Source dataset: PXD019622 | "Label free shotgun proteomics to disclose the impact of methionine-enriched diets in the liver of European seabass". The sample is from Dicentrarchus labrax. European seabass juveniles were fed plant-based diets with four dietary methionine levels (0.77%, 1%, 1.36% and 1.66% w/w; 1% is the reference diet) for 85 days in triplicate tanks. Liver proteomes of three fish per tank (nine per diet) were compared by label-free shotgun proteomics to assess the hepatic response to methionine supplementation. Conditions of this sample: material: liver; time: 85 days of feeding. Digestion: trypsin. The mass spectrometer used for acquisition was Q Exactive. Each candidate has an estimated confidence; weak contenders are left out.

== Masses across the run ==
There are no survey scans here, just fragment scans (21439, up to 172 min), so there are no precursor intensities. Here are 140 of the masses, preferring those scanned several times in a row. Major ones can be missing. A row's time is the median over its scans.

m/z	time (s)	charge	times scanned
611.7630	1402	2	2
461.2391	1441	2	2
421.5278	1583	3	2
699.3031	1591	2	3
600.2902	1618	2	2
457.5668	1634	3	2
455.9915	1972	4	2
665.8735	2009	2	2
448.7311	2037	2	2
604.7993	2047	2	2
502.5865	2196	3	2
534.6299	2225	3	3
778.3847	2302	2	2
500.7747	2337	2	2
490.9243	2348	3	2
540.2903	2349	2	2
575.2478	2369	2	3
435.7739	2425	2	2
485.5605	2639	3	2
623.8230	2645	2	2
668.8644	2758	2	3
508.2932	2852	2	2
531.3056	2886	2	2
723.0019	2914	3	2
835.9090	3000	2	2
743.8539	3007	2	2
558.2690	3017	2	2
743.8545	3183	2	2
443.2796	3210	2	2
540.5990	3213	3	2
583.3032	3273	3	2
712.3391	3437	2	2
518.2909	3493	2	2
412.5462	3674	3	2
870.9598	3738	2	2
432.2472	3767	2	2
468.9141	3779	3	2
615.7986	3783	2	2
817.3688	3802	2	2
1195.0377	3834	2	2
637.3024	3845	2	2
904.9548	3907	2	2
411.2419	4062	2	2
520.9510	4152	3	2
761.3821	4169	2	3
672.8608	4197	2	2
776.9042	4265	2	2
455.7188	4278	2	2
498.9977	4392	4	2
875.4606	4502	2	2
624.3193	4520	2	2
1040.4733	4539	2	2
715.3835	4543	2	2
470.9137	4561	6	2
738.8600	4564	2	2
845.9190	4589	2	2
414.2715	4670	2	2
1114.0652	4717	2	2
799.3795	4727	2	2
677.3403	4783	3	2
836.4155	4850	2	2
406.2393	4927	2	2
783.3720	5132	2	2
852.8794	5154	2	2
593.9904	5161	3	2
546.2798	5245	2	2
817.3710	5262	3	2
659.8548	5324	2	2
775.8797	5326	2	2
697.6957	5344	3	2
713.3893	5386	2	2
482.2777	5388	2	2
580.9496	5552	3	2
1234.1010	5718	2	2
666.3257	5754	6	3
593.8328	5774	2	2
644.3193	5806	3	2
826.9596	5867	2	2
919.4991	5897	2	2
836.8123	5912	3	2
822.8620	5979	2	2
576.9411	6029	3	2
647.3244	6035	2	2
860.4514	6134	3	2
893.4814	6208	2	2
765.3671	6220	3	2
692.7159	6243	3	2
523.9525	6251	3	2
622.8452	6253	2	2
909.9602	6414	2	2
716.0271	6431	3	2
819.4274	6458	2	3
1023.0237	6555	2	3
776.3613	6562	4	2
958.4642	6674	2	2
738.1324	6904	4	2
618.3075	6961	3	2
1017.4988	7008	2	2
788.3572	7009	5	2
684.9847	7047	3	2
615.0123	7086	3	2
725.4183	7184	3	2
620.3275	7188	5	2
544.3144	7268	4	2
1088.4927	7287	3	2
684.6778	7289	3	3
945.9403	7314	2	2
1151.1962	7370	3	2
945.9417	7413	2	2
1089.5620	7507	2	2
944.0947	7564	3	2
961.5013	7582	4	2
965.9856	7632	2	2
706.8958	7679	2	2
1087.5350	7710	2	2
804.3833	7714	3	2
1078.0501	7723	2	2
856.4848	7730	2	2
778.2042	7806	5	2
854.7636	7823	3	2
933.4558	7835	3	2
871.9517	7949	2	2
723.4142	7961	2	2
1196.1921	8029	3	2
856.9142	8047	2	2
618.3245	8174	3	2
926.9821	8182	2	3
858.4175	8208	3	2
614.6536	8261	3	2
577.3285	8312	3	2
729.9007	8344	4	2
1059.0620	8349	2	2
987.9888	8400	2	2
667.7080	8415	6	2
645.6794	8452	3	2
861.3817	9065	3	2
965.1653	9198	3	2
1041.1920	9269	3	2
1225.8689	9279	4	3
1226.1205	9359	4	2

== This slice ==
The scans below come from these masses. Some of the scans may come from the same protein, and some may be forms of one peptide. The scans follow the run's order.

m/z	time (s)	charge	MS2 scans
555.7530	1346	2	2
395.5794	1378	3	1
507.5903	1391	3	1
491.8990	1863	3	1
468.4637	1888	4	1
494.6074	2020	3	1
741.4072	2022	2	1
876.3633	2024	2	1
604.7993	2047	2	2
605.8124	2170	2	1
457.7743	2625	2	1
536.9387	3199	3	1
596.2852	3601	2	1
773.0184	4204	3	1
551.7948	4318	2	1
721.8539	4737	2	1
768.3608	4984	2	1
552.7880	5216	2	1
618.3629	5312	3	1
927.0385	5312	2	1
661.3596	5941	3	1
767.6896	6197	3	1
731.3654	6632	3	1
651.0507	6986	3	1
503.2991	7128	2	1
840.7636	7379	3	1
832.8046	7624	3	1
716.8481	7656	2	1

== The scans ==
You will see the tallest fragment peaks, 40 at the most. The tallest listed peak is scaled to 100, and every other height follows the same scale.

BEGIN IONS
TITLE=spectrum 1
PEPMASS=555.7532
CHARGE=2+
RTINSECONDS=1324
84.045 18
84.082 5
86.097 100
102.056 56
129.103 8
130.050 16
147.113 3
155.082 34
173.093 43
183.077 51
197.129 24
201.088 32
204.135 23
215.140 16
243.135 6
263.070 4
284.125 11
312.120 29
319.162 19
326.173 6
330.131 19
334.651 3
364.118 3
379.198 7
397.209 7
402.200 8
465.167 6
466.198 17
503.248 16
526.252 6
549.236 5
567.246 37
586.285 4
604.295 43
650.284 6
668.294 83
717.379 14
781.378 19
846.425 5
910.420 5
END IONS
Assigned peaks: y1 = 147.113, y2 = 204.135, y3 = 319.162, y4 = 466.198, y5 = 567.246, y5²⁺ = 284.125, y6 = 668.294, y6²⁺ = 334.651, y7 = 781.378, y8 = 910.420, b2 = 201.088, b3 = 330.131, y1-H2O = 129.103, y4-CH4SO = 402.200, y5-CH4SO = 503.248, y5-H2O = 549.236, y6-CH4SO = 604.295, y6-H2O = 650.284, y7-CH4SO = 717.379, y8-CH4SO = 846.425, b2-H2O = 183.077, b3-H2O = 312.120, b5-H2O = 526.252, a1 = 102.056, a2 = 173.093, internal IT-H2O = 197.129, internal IT = 215.140, internal EI = 243.135, internal M[Oxidation]D = 263.070, internal TM[Oxidation]D = 364.118, internal TTM[Oxidation]D = 465.167, imm(E-H2O) = 84.045, imm(K-NH3) = 84.082, imm(L/I) = 86.097
Rank 1: EAEITTM[Oxidation]DGK, 99%
Protein: Cytosolic fatty-acid binding proteins domain-containing protein (A0A8C4E9B1)

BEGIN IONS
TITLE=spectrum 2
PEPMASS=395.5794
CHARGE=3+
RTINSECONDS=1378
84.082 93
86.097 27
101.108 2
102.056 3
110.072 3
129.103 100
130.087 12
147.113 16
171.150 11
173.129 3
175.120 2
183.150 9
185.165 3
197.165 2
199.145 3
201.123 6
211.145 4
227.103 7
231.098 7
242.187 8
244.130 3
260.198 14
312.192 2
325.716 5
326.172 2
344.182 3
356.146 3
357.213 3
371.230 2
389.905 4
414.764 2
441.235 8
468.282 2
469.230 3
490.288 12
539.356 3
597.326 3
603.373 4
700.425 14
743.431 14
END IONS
Assigned peaks: y1 = 147.113, y2 = 260.198, y4 = 490.288, y5 = 603.373, y6 = 700.425, y7²⁺ = 414.764, b2 = 244.130, b3 = 357.213, y1-H2O = 129.103, y1-NH3 = 130.087, y2-H2O = 242.187, y3-H2O = 371.230, b2-NH3 = 227.103, b4-NH3 = 468.282, a1 = 101.108, precursor-NH3³⁺ = 389.905, internal PIT = 312.192, internal ITE-H2O = 326.172, internal ITE = 344.182, internal PITE = 441.235, imm(K-NH3) = 84.082, imm(L/I) = 86.097, imm(E) = 102.056
Rank 1: KDIKPITEIK, 99%
Protein: Cytosolic fatty-acid binding proteins domain-containing protein (A0A8C4E9B1)

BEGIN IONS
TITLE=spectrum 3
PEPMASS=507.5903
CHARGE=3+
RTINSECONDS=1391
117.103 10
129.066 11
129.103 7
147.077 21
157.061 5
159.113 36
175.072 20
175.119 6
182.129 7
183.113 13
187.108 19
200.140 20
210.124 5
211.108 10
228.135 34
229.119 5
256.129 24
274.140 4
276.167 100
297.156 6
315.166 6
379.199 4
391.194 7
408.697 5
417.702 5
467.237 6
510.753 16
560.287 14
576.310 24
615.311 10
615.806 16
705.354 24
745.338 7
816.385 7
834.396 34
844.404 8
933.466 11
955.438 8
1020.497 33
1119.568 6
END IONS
Assigned peaks: y1 = 175.119, y2 = 276.167, y3 = 391.194, y5 = 576.310, y6 = 705.354, y7 = 834.396, y7²⁺ = 417.702, y8 = 933.466, y8²⁺ = 467.237, y9 = 1020.497, y9²⁺ = 510.753, y10 = 1119.568, y10²⁺ = 560.287, b2 = 175.072, b3 = 274.140, y7-H2O = 816.385, y7-H2O²⁺ = 408.697, y11-H2O²⁺ = 615.311, y11-NH3²⁺ = 615.806, b2-H2O = 157.061, b3-H2O = 256.129, a2 = 147.077, internal SV-CO = 159.113, internal SV = 187.108, internal VQ-CO = 200.140, internal VE-H2O = 211.108, internal VQ = 228.135, internal VE = 229.119, internal SVQ-H2O = 297.156, internal SVQ = 315.166
Rank 1: SSVQVSVEEGKDTR, 99%
Protein: Bifunctional glutamate/proline--tRNA ligase (eprs1, A0A8C4NRT5)

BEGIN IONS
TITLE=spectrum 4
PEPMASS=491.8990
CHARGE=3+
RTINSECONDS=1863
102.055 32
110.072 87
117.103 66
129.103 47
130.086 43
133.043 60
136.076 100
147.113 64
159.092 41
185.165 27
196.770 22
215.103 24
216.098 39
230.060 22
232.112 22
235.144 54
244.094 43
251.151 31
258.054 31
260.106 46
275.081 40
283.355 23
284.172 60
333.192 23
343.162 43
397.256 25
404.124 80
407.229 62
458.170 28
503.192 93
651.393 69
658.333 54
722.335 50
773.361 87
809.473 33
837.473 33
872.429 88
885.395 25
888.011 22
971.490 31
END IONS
Assigned peaks: y1 = 147.113, y2 = 284.172, y3 = 397.256, y5 = 658.333, y6 = 773.361, y7 = 872.429, y8 = 971.490, b2 = 260.106, b4 = 503.192, y1-H2O = 129.103, y1-NH3 = 130.086, a2 = 232.112, internal NEV = 343.162, internal C[Carbamidomethyl]NE = 404.124, imm(E) = 102.055, imm(H) = 110.072, imm(C(cam)) = 133.043
Rank 1: VC[Carbamidomethyl]NEVVDTC[Carbamidomethyl]LHK, 99%
Protein: Protein phosphatase 1B (ppm1ba, A0A8P4KRQ5)

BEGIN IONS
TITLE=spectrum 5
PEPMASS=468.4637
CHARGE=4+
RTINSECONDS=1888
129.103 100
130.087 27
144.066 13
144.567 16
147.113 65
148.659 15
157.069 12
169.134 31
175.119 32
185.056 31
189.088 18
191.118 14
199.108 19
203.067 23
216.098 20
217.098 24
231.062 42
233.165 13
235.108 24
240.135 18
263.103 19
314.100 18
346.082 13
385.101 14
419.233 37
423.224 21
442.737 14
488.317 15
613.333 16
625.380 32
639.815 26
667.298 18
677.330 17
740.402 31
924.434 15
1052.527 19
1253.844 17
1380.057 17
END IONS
Assigned peaks: y1 = 147.113, y3 = 423.224, y5 = 667.298, y7 = 924.434, y8 = 1052.527, y10²⁺ = 639.815, b2 = 263.103, y1-H2O = 129.103, y1-NH3 = 130.087, a2 = 235.108
Rank 1: FDDTNPEKEKEDFEK, 99%
Protein: Bifunctional glutamate/proline--tRNA ligase (eprs1, A0A8C4NRT5)

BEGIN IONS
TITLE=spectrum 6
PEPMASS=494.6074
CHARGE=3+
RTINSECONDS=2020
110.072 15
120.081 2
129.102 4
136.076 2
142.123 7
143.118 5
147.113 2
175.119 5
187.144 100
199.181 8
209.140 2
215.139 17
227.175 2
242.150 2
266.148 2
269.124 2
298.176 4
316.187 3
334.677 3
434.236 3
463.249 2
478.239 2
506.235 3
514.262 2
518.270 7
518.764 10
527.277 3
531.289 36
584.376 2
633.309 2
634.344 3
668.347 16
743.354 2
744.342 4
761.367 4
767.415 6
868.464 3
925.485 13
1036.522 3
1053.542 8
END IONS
Assigned peaks: y1 = 175.119, y4 = 434.236, y5 = 531.289, y5²⁺ = 266.148, y6 = 668.347, y6²⁺ = 334.677, y7 = 767.415, y8 = 868.464, y9 = 925.485, y9²⁺ = 463.249, y10 = 1053.542, y10²⁺ = 527.277, y12²⁺ = 634.344, b2 = 215.139, b3 = 316.187, y5-NH3 = 514.262, y10-NH3 = 1036.522, y10-H2O²⁺ = 518.270, y10-NH3²⁺ = 518.764, b3-H2O = 298.176, a2 = 187.144, internal IQ = 242.150, imm(H) = 110.072
Rank 1: TITIQGTVHPSATR, 99%
Protein: Galectin (LOC127362363, A0A8C4DDN3)

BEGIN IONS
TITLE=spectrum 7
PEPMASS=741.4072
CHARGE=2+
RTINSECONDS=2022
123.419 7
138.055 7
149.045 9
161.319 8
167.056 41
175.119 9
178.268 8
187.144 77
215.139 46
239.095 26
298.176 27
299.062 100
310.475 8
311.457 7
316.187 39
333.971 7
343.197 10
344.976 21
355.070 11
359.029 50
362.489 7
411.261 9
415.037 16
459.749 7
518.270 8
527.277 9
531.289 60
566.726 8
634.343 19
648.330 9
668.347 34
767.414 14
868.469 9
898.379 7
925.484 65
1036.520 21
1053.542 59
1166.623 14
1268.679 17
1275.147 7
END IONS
The same neutral mass as scan 6, at another charge and at about the same time. Recurring here: that scan's y5, y6, y7, y8, y9, y10, y10²⁺ and y12²⁺.
Assigned peaks: y1 = 175.119, y5 = 531.289, y6 = 668.347, y7 = 767.414, y8 = 868.469, y9 = 925.484, y10 = 1053.542, y10²⁺ = 527.277, y11 = 1166.623, y12²⁺ = 634.343, b2 = 215.139, b3 = 316.187, y10-NH3 = 1036.520, y10-H2O²⁺ = 518.270, b3-H2O = 298.176, b4-H2O = 411.261, a2 = 187.144, internal TIQ = 343.197
Rank 1: TITIQGTVHPSATR, 99%
Protein: Galectin (LOC127362363, A0A8C4DDN3)

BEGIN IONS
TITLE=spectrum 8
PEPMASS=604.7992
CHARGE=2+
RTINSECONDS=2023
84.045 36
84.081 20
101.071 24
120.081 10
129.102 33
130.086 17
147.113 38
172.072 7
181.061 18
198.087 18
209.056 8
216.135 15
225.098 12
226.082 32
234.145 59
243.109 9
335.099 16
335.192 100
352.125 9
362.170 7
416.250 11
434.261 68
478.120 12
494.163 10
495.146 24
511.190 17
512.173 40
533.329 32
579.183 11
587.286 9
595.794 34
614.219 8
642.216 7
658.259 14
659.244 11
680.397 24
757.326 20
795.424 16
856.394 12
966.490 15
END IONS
Assigned peaks: y1 = 147.113, y2 = 234.145, y3 = 335.192, y4 = 434.261, y5 = 533.329, y6 = 680.397, y7 = 795.424, y9 = 966.490, b2 = 243.109, y1-H2O = 129.102, y1-NH3 = 130.086, y2-H2O = 216.135, y4-H2O = 416.250, b2-H2O = 225.098, b2-NH3 = 226.082, b5-H2O = 511.190, b5-NH3 = 512.173, b6-H2O = 658.259, b6-NH3 = 659.244, b7-H2O = 757.326, b8-H2O = 856.394, a1 = 101.071, precursor-H2O²⁺ = 595.794, internal NG = 172.072, internal DFV = 362.170, imm(Q-NH3) = 84.045, imm(K-NH3) = 84.081, imm(F) = 120.081
Rank 1: QNGNDFVVTSK, 99%
Protein: Cytosolic fatty-acid binding proteins domain-containing protein (A0A8C4E9B1)

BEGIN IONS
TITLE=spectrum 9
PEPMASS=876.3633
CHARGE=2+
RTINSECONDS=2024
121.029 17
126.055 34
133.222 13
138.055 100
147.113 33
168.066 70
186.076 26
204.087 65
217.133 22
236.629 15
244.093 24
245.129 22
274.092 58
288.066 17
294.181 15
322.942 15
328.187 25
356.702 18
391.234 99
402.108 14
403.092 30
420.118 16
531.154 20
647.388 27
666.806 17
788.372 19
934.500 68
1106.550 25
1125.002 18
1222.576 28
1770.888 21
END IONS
Assigned peaks: y1 = 147.113, y2 = 294.181, y3 = 391.234, y5 = 647.388, y8 = 934.500, y10 = 1106.550, b3 = 288.066, b4 = 403.092, b5 = 531.154, y12-NH3²⁺ = 666.806
Rank 1: C[Pyro-carbamidomethyl]GSDQDGDGTEQKPFK, 70%
Protein: Asparagine--tRNA ligase, cytoplasmic (nars1, A0A8P4FX03), if the peptide is right

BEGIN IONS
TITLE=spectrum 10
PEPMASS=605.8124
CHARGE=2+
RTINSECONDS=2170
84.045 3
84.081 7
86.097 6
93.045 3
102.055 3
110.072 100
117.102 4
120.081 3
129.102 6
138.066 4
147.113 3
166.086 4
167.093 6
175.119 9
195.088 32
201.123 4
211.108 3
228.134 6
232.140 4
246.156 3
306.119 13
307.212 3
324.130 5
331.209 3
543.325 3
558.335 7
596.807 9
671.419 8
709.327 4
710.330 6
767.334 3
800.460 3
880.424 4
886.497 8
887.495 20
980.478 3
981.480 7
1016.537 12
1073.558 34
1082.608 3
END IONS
Assigned peaks: y1 = 175.119, y2 = 232.140, y3 = 331.209, y5 = 558.335, y6 = 671.419, y7 = 800.460, y8 = 887.495, y9 = 1016.537, y10 = 1073.558, b2 = 195.088, b3 = 324.130, b7 = 767.334, b8 = 880.424, b3-H2O = 306.119, a2 = 167.093, precursor-H2O²⁺ = 596.807, internal LN = 228.134, imm(E-H2O) = 84.045, imm(L/I) = 86.097, imm(E) = 102.055, imm(H) = 110.072
Rank 1: HGESELNLVGR, 99%
Protein: 6-phosphofructo-2-kinase domain-containing protein (LOC127377953, A0A8P4FVF3)

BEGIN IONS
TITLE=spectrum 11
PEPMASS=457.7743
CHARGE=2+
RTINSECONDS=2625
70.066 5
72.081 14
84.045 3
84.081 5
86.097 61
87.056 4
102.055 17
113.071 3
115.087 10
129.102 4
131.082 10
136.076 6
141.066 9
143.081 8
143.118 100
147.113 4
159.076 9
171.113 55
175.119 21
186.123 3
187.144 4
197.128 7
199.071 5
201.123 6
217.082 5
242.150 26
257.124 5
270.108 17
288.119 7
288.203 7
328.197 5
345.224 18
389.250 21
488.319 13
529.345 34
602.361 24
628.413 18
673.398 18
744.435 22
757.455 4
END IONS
Assigned peaks: y1 = 175.119, y2 = 288.203, y3 = 389.250, y4 = 488.319, y5 = 602.361, y6 = 673.398, y7 = 744.435, b2 = 171.113, b3 = 242.150, y6-H2O²⁺ = 328.197, a2 = 143.118, internal AA-CO = 115.087, internal AA = 143.081, internal VT = 201.123, internal AAN = 257.124, imm(V) = 72.081, imm(L/I) = 86.097, imm(N) = 87.056
Rank 1: GLAANVTIR, 99%
Protein: Plasmolipin (pllp, A0A8C4EXH4)
Probably co-isolated: ASEVAIGIR [z=2] - b2 = 159.076, b3 = 288.119, y3 = 345.224, y5 = 529.345, y6 = 628.413, y7 = 757.455

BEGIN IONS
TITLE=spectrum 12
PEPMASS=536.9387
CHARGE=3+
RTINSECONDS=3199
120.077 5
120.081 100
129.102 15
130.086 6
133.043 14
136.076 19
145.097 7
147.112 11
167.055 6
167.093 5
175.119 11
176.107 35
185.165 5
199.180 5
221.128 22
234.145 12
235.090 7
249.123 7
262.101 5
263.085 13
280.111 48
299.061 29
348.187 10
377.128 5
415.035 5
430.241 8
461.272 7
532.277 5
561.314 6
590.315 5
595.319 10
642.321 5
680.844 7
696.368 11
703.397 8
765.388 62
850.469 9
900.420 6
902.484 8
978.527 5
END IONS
Assigned peaks: y1 = 147.112, y2 = 234.145, y3 = 348.187, y4 = 461.272, y5 = 590.315, y6 = 703.397, y7 = 850.469, y8 = 978.527, y12²⁺ = 680.844, b2 = 249.123, y1-H2O = 129.102, y1-NH3 = 130.086, a2 = 221.128, imm(F) = 120.081
Rank 1: FTSTGHQFIEINSK, 50%; else FTSTGHQFLEINSK, 50%
Leucine and isoleucine cannot be told apart here.
Protein: Carboxylic ester hydrolase (CEL, A0A172EAK8)

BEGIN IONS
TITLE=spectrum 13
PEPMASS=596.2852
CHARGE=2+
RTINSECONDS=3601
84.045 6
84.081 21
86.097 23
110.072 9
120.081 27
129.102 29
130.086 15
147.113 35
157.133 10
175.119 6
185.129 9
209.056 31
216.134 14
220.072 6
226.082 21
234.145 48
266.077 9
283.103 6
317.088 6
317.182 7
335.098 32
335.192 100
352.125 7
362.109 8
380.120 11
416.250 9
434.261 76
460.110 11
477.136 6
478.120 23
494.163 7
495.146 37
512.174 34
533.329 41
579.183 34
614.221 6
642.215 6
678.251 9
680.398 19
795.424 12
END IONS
Relative to scan 8, this peptide measures about 17.03 Da lighter. The peaks in common include scan 8's y1, y2, y3, y4, y5, y6 and y7. Moved by the same mass: that scan's b2 to 226.082.
Assigned peaks: y1 = 147.113, y2 = 234.145, y3 = 335.192, y4 = 434.261, y5 = 533.329, y6 = 680.398, y7 = 795.424, b2 = 226.082, b3 = 283.103, b5 = 512.174, y1-H2O = 129.102, y1-NH3 = 130.086, y2-H2O = 216.134, y3-H2O = 317.182, y4-H2O = 416.250, b2-NH3 = 209.056, b3-NH3 = 266.077, b4-NH3 = 380.120, b5-H2O = 494.163, b5-NH3 = 495.146, b6-NH3 = 642.215, a1 = 84.045, imm(K-NH3) = 84.081, imm(F) = 120.081
Rank 1: [Gln->pyro-Glu]-QNGNDFVVTSK, 99%
Protein: Cytosolic fatty-acid binding proteins domain-containing protein (A0A8C4E9B1)

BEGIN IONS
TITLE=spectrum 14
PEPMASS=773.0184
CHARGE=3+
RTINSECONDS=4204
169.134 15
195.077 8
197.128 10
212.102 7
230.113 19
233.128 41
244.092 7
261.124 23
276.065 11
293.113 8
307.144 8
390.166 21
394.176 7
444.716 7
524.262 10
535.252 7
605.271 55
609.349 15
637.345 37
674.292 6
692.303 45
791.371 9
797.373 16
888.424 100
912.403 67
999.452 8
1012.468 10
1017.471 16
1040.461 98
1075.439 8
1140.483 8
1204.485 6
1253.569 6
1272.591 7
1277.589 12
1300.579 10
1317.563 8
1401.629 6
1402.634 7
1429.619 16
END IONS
Assigned peaks: y2 = 307.144, y3 = 394.176, y5 = 605.271, y6 = 692.303, y7 = 791.371, y8 = 888.424, y8²⁺ = 444.716, y9 = 1017.471, y11 = 1277.589, b4 = 524.262, b5 = 637.345, b6 = 797.373, b7 = 912.403, b8 = 1040.461, b10 = 1300.579, b11 = 1429.619, y6-H2O = 674.292, y9-H2O = 999.452, a5 = 609.349, a8 = 1012.468, a10 = 1272.591, a11 = 1401.629, internal PV-CO = 169.134, internal PV = 197.128, internal PN = 212.102, internal PY-CO = 233.128, internal DQ = 244.092, internal PY = 261.124, internal C[Carbamidomethyl]D = 276.065, internal YE = 293.113, internal PYE = 390.166, a11 M+1 = 1402.634
Rank 1: RGFYIC[Carbamidomethyl]DQPYEPVSPNSC[Carbamidomethyl]K, 99%
Protein: Bifunctional glutamate/proline--tRNA ligase (eprs1, A0A8C4NRT5)

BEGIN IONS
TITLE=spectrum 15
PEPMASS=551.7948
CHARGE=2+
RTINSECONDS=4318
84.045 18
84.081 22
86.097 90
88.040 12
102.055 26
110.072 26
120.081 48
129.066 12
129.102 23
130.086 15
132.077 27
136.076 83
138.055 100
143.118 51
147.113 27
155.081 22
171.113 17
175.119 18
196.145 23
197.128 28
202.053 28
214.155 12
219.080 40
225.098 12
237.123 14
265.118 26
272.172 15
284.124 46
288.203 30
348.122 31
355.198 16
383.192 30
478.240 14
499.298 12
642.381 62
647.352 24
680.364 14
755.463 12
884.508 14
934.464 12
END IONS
Assigned peaks: y1 = 147.113, y6 = 642.381, y7 = 755.463, y8 = 884.508, b2 = 219.080, b3 = 348.122, y1-H2O = 129.102, y1-NH3 = 130.086, b2-CH4SO = 155.081, b3-CH4SO = 284.124, internal PADV = 383.192, imm(E-H2O) = 84.045, imm(K-NH3) = 84.081, imm(L/I) = 86.097, imm(D) = 88.040, imm(E) = 102.055
Rank 1: AM[Oxidation]ELPADVIK, 90%
Protein: Cytosolic fatty-acid binding proteins domain-containing protein (A0A8C4E9B1)

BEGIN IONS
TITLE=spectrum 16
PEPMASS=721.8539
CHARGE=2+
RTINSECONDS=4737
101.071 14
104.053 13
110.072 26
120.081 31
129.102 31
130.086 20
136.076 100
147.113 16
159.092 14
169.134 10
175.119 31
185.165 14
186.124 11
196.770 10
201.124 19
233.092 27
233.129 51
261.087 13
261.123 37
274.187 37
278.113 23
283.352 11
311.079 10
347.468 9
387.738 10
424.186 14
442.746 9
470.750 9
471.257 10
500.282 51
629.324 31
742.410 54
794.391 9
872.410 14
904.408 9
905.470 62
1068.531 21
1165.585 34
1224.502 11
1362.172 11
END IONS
Assigned peaks: y1 = 175.119, y2 = 274.187, y4 = 500.282, y5 = 629.324, y6 = 742.410, y7 = 905.470, y8 = 1068.531, y9 = 1165.585, b2 = 278.113, b2-NH3 = 261.087, internal PY-CO = 233.129, internal PY = 261.123, internal PYY = 424.186, imm(Y) = 136.076
Rank 1: YNPYYLEPEVR, 99%
Protein: Small ribosomal subunit protein uS7m (mrps7, A0A8C4DZB4)

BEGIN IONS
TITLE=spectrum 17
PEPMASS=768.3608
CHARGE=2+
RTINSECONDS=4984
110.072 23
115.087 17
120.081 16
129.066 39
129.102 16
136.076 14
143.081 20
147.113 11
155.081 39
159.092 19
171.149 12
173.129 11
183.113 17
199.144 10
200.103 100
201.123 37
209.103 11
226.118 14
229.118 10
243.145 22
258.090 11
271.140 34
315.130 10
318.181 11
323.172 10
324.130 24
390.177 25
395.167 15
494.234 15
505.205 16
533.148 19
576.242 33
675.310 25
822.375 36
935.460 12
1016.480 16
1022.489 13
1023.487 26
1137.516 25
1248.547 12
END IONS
Assigned peaks: y3 = 390.177, y4 = 505.205, y5 = 576.242, y6 = 675.310, y7 = 822.375, y8 = 935.460, y9 = 1022.489, y10 = 1137.516, b2 = 129.066, b3 = 200.103, b4 = 271.140, y11-NH3 = 1248.547, a4 = 243.145, internal AA-CO = 115.087, internal AA = 143.081, internal SL-CO = 173.129, internal SL-H2O = 183.113, internal SL = 201.123, internal HA = 209.103, internal AQD = 315.130, internal FVA = 318.181, internal ADH = 324.130, internal ADHA = 395.167, imm(H) = 110.072, imm(F) = 120.081, imm(Y) = 136.076
Rank 1: GAAAQDSLFVADHAY, 99%
Protein: Fructose-bisphosphate aldolase (LOC127355783, A0A8C4F7V1)

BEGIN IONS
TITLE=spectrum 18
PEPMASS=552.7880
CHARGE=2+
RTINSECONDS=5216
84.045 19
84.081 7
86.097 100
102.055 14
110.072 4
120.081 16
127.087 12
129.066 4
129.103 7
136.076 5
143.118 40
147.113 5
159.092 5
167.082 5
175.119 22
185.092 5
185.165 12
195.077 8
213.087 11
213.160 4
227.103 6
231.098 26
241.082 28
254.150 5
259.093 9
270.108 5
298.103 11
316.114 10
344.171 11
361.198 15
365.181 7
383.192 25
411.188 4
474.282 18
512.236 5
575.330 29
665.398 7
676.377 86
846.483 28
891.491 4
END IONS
Assigned peaks: y1 = 175.119, y2 = 361.198, y3 = 474.282, y4 = 575.330, y5 = 676.377, y7 = 846.483, b2 = 259.093, b3 = 316.114, y2-NH3 = 344.171, b2-H2O = 241.082, b3-H2O = 298.103, b4-H2O = 411.188, b5-H2O = 512.236, a1 = 102.055, a2 = 231.098, imm(E-H2O) = 84.045, imm(L/I) = 86.097, imm(W) = 159.092
Rank 1: EEGITTLWR, 99%
Protein: Mitochondrial 2-oxoglutarate/malate carrier protein (slc25a11, A0A8P4KBG6)

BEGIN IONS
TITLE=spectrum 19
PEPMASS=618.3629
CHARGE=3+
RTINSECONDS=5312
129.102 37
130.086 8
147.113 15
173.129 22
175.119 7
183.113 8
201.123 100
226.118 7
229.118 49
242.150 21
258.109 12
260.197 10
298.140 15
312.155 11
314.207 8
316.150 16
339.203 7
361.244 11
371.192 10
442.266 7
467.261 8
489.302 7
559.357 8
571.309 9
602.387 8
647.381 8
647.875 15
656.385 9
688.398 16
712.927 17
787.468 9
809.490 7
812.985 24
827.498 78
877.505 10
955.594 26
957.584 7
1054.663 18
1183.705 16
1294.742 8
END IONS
Assigned peaks: y1 = 147.113, y2 = 260.197, y3 = 361.244, y4 = 489.302, y5 = 602.387, y7 = 827.498, y8 = 955.594, y9 = 1054.663, y10 = 1183.705, y11²⁺ = 656.385, y12²⁺ = 712.927, y14²⁺ = 812.985, y15²⁺ = 877.505, b2 = 229.118, b3 = 316.150, y1-H2O = 129.102, y1-NH3 = 130.086, y7-H2O = 809.490, y11-NH3 = 1294.742, y11-H2O²⁺ = 647.381, y11-NH3²⁺ = 647.875, b3-H2O = 298.140, a2 = 201.123, internal PQ = 226.118, internal LQ = 242.150, internal QE = 258.109, internal SLL = 314.207, internal PQI = 339.203, internal LQE = 371.192, internal SLLQ = 442.266, internal PQIQ = 467.261
Rank 1: VESLLQEVKPQIQTLK, 99%
Protein: Proteasome activator complex subunit 1 (psme1, A0A8C4DS45)

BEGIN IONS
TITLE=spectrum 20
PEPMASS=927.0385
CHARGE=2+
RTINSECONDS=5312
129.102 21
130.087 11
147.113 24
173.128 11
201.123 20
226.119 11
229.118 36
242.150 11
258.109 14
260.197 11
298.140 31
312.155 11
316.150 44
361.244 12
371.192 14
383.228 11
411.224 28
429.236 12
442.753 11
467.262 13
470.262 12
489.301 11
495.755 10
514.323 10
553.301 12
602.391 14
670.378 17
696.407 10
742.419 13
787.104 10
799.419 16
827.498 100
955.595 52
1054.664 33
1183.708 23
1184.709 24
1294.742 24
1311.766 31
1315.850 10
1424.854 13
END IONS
The same neutral mass as scan 19, in a different charge state and at about the same time. The peaks in common include scan 19's y2, y3, y4, y5, y7, y8, y9 and y10.
Assigned peaks: y1 = 147.113, y2 = 260.197, y3 = 361.244, y4 = 489.301, y5 = 602.391, y7 = 827.498, y8 = 955.595, y9 = 1054.664, y10 = 1183.708, y11 = 1311.766, y12 = 1424.854, b2 = 229.118, b3 = 316.150, b4 = 429.236, b6 = 670.378, b7 = 799.419, y1-H2O = 129.102, y1-NH3 = 130.087, y11-NH3 = 1294.742, b3-H2O = 298.140, b4-H2O = 411.224, a2 = 201.123, internal PQ = 226.119, internal LQ = 242.150, internal QE = 258.109, internal LQE = 371.192, internal PQIQ = 467.262, internal LQEV = 470.262, y10 M+1 = 1184.709
Rank 1: VESLLQEVKPQIQTLK, 99%
Protein: Proteasome activator complex subunit 1 (psme1, A0A8C4DS45)

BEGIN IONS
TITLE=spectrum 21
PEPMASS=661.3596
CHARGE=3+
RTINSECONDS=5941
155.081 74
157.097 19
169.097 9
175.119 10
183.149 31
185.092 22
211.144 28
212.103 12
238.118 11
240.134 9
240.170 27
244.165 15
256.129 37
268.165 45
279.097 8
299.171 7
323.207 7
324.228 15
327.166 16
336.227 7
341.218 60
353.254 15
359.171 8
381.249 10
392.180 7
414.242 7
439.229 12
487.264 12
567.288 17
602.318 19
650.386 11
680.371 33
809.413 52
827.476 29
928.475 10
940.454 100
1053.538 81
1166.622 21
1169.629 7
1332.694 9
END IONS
Assigned peaks: y2 = 244.165, y3 = 341.218, y7 = 827.476, y7²⁺ = 414.242, y10 = 1169.629, y11 = 1332.694, b2 = 185.092, b3 = 256.129, b4 = 327.166, b7 = 650.386, b9 = 928.475, y3-H2O = 323.207, b3-H2O = 238.118, a2 = 157.097, a4 = 299.171, internal PAA = 240.134, internal PLL = 324.228, internal PNF = 359.171, internal LYD = 392.180, internal INPN = 439.229, internal PNFK = 487.264, internal PLLYD = 602.318
Rank 1: SPAAPLLYDINPNFKPPK, 90%
Protein: Asparagine--tRNA ligase, cytoplasmic (nars1, A0A8P4FX03)

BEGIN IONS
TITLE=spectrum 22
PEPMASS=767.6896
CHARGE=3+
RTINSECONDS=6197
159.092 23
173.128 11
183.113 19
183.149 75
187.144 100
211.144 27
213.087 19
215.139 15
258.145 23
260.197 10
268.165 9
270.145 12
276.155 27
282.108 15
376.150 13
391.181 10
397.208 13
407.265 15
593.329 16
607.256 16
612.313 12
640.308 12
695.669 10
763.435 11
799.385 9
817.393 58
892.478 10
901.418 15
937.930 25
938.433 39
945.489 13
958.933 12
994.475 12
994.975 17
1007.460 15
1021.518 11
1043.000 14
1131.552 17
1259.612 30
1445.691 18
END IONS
Assigned peaks: y2 = 260.197, y3 = 407.265, y5 = 593.329, y7 = 763.435, y8 = 892.478, y9 = 1021.518, y15²⁺ = 901.418, y16²⁺ = 958.933, y17²⁺ = 1007.460, b2-H2O = 183.113, b3-H2O = 270.145, a2 = 173.128
Rank 1: LSSPDYVDC[Carbamidomethyl]DKEEAVADFLK, 90%
Protein: 6-phosphofructo-2-kinase domain-containing protein (LOC127377953, A0A8P4FVF3)

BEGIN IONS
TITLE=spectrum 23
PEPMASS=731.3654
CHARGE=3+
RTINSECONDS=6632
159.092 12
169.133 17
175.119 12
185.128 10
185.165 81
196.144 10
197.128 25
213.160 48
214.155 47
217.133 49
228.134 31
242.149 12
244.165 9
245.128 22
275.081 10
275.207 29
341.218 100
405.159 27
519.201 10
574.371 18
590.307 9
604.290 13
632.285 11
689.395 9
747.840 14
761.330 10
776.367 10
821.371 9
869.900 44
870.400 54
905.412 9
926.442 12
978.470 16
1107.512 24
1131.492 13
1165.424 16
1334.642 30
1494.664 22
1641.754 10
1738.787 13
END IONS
Assigned peaks: y2 = 275.207, y4 = 574.371, y5 = 689.395, y7 = 978.470, y8 = 1107.512, y11 = 1334.642, y12 = 1494.664, y12²⁺ = 747.840, y13²⁺ = 821.371, y14 = 1738.787, y14²⁺ = 869.900, y15²⁺ = 926.442, b2 = 213.160, b3 = 341.218, a2 = 185.165, internal QI-CO = 214.155, internal PF-CO = 217.133, internal VQ = 228.134, internal QI = 242.149, internal PF = 245.128, internal C[Carbamidomethyl]GG = 275.081, internal PFC[Carbamidomethyl] = 405.159, internal PFC[Carbamidomethyl]GG = 519.201, internal PFC[Carbamidomethyl]GGI = 632.285, imm(W) = 159.092, y14²⁺ M+1 = 870.400
Rank 1: IVQIPFC[Carbamidomethyl]GGIEC[Carbamidomethyl]EDWIKK, 99%
Protein: Bifunctional glutamate/proline--tRNA ligase (eprs1, A0A8C4NRT5)

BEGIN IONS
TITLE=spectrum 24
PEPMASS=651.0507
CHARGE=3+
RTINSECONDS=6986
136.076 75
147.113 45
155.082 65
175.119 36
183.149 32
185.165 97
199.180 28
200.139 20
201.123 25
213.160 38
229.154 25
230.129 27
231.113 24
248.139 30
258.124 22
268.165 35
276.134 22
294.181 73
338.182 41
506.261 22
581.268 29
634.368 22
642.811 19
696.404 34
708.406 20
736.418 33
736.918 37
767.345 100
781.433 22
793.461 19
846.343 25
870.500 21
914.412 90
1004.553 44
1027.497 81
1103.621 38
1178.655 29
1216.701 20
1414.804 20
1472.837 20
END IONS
Assigned peaks: y1 = 147.113, y2 = 294.181, y4 = 506.261, y8 = 1004.553, y9 = 1103.621, y10 = 1216.701, y12 = 1414.804, y13²⁺ = 736.418, b2 = 213.160, a2 = 185.165, internal GPL = 268.165, y13²⁺ M+1 = 736.918
Rank 1: LVGPLGPTLVQTLRPDFK, 99%
Protein: 1-acylglycerol-3-phosphate O-acyltransferase ABHD5 (abhd5a, A0A8P4KG74)

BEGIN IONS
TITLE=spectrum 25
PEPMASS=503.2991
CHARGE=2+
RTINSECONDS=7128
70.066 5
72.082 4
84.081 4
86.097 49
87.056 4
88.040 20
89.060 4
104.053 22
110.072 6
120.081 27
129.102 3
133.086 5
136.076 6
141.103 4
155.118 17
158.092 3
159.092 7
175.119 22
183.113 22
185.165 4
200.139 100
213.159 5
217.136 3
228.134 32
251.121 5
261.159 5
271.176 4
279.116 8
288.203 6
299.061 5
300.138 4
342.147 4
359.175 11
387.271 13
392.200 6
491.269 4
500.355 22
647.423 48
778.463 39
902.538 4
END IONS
Assigned peaks: y1 = 175.119, y2 = 288.203, y3 = 387.271, y4 = 500.355, y5 = 647.423, y6 = 778.463, b2 = 228.134, b3 = 359.175, y1-NH3 = 158.092, y2-NH3 = 271.176, b3-NH3 = 342.147, a1 = 87.056, a2 = 200.139, internal IV-CO = 185.165, internal IV = 213.159, internal MF-CO = 251.121, internal FI = 261.159, internal MF = 279.116, internal LMF = 392.200, internal MFIV = 491.269, imm(V) = 72.082, imm(L/I) = 86.097, imm(M) = 104.053, imm(F) = 120.081
Rank 1: NLMFIVLR, 99%
Protein: Asparagine--tRNA ligase, cytoplasmic (nars1, A0A8P4FX03)

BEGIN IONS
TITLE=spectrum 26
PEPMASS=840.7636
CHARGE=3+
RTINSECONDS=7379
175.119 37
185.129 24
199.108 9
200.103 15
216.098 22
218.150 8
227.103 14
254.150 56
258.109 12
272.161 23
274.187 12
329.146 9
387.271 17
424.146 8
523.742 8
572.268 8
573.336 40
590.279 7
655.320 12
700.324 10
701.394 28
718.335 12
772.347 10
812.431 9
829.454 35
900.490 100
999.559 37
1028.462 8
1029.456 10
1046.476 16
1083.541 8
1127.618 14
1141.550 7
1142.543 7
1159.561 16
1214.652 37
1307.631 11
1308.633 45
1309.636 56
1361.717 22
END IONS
Assigned peaks: y1 = 175.119, y2 = 274.187, y3 = 387.271, y5 = 573.336, y6 = 701.394, y7 = 829.454, y8 = 900.490, y9 = 999.559, y10 = 1127.618, y11 = 1214.652, y12 = 1361.717, b2 = 216.098, b6 = 590.279, b7 = 718.335, b10 = 1046.476, b11 = 1159.561, y7-NH3 = 812.431, b6-H2O = 572.268, b7-H2O = 700.324, b8-NH3 = 772.347, b10-H2O = 1028.462, b10-NH3 = 1029.456, b11-H2O = 1141.550, b11-NH3 = 1142.543, internal QA = 200.103, internal QE = 258.109, internal AQE = 329.146
Rank 1: QSSSSLQAQELFSQVAQQGELVR, 99%
Protein: Bifunctional glutamate/proline--tRNA ligase (eprs1, A0A8C4NRT5)

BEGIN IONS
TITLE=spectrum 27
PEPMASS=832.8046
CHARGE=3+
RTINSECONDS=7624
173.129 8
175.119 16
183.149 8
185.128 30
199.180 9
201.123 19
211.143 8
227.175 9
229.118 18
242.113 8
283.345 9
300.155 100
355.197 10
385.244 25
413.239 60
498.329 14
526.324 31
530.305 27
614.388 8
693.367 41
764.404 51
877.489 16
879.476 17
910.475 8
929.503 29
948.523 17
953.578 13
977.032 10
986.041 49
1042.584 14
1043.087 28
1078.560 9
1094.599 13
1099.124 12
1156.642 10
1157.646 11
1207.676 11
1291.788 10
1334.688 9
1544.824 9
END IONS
Assigned peaks: y1 = 175.119, y5 = 530.305, y6 = 693.367, y7 = 764.404, y8 = 877.489, y9 = 948.523, y18²⁺ = 929.503, y19²⁺ = 986.041, y20²⁺ = 1042.584, y21²⁺ = 1099.124, y22²⁺ = 1156.642, b2 = 185.128, b3 = 300.155, b4 = 413.239, b5 = 526.324, b9 = 953.578, y19-H2O²⁺ = 977.032, a4 = 385.244, a5 = 498.329, internal PI-CO = 183.149, internal LI-CO = 199.180, internal LD-CO = 201.123, internal PI = 211.143, internal LI = 227.175, internal LD = 229.118, y20²⁺ M+1 = 1043.087
Rank 1: ALDLILTGRPIGAQEALAYGLANR, 99%
Protein: Zgc:101569 (A0A8C4GJX7)

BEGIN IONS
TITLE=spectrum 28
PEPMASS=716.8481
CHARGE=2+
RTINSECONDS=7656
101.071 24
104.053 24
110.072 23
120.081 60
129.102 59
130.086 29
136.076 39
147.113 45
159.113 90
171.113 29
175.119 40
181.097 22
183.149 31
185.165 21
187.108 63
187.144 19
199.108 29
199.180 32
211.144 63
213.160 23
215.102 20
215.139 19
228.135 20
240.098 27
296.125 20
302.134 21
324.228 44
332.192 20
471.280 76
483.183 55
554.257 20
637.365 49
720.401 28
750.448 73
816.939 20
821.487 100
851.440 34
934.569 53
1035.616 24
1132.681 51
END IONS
Assigned peaks: y1 = 147.113, y3 = 332.192, y7 = 720.401, y8 = 851.440, b2 = 240.098, b4 = 483.183, y1-H2O = 129.102, y1-NH3 = 130.086, imm(Q) = 101.071, imm(M) = 104.053, imm(F) = 120.081
Rank 1: [Gln->pyro-Glu]-QQQDVMGFLAANK, 99%
Protein: SH3 domain-binding glutamic acid-rich-like protein (A0A8C4HU80)

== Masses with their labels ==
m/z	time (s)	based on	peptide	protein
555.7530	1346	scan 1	EAEITTM[Oxidation]DGK	Cytosolic fatty-acid binding proteins domain-containing protein (A0A8C4E9B1)
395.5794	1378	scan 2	KDIKPITEIK	Cytosolic fatty-acid binding proteins domain-containing protein (A0A8C4E9B1)
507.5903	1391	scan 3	SSVQVSVEEGKDTR	eprs1
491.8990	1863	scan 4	VC[Carbamidomethyl]NEVVDTC[Carbamidomethyl]LHK	ppm1ba
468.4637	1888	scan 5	FDDTNPEKEKEDFEK	eprs1
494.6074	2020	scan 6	TITIQGTVHPSATR	Galectin (A0A8C4DDN3)
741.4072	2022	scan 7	TITIQGTVHPSATR	Galectin (A0A8C4DDN3)
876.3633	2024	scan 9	C[Pyro-carbamidomethyl]GSDQDGDGTEQKPFK (uncertain)	nars1, if the peptide is right
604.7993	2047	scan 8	QNGNDFVVTSK	Cytosolic fatty-acid binding proteins domain-containing protein (A0A8C4E9B1)
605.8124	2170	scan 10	HGESELNLVGR	6-phosphofructo-2-kinase domain-containing protein (A0A8P4FVF3)
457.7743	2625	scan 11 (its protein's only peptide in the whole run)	GLAANVTIR	pllp (rests on one peptide)
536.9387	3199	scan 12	FTSTGHQFIEINSK (I or L uncertain)	CEL
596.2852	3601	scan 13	[Gln->pyro-Glu]-QNGNDFVVTSK	Cytosolic fatty-acid binding proteins domain-containing protein (A0A8C4E9B1)
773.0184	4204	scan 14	RGFYIC[Carbamidomethyl]DQPYEPVSPNSC[Carbamidomethyl]K	eprs1
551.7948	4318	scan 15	AM[Oxidation]ELPADVIK	Cytosolic fatty-acid binding proteins domain-containing protein (A0A8C4E9B1)
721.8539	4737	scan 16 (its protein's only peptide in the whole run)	YNPYYLEPEVR	mrps7 (rests on one peptide)
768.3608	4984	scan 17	GAAAQDSLFVADHAY	Fructose-bisphosphate aldolase (A0A8C4F7V1)
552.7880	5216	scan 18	EEGITTLWR	slc25a11
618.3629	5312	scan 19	VESLLQEVKPQIQTLK	psme1
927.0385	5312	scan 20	VESLLQEVKPQIQTLK	psme1
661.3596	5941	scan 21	SPAAPLLYDINPNFKPPK	nars1
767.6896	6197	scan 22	LSSPDYVDC[Carbamidomethyl]DKEEAVADFLK	6-phosphofructo-2-kinase domain-containing protein (A0A8P4FVF3)
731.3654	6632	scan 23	IVQIPFC[Carbamidomethyl]GGIEC[Carbamidomethyl]EDWIKK	eprs1
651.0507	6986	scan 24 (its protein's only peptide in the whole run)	LVGPLGPTLVQTLRPDFK	abhd5a (rests on one peptide)
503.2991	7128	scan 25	NLMFIVLR	nars1
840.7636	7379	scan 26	QSSSSLQAQELFSQVAQQGELVR	eprs1
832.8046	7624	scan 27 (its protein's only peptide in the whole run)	ALDLILTGRPIGAQEALAYGLANR	Zgc:101569 (A0A8C4GJX7) (rests on one peptide)
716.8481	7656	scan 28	[Gln->pyro-Glu]-QQQDVMGFLAANK	SH3 domain-binding glutamic acid-rich-like protein (A0A8C4HU80)

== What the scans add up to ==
- Scans 1, 2, 8, 13 and 15: 4 peptides of Cytosolic fatty-acid binding proteins domain-containing protein (A0A8C4E9B1). These scans cover residues 55-64, 67-87 and 102-111 of its 189 residues.
- Scans 3, 5, 14, 23 and 26: 5 peptides of Bifunctional glutamate/proline--tRNA ligase (eprs1, A0A8C4NRT5). These scans cover residues 25-38, 234-248, 680-698, 1069-1091 and 1617-1634 of its 1687 residues.
- Scans 10 and 22: 2 peptides of 6-phosphofructo-2-kinase domain-containing protein (LOC127377953, A0A8P4FVF3). These scans cover residues 175-194 and 258-268 of its 470 residues.
- Scans 21 and 25: 2 peptides of Asparagine--tRNA ligase, cytoplasmic (nars1, A0A8P4FX03). These scans cover residues 154-161 and 379-396 of its 559 residues. Scan 9 may belong here too.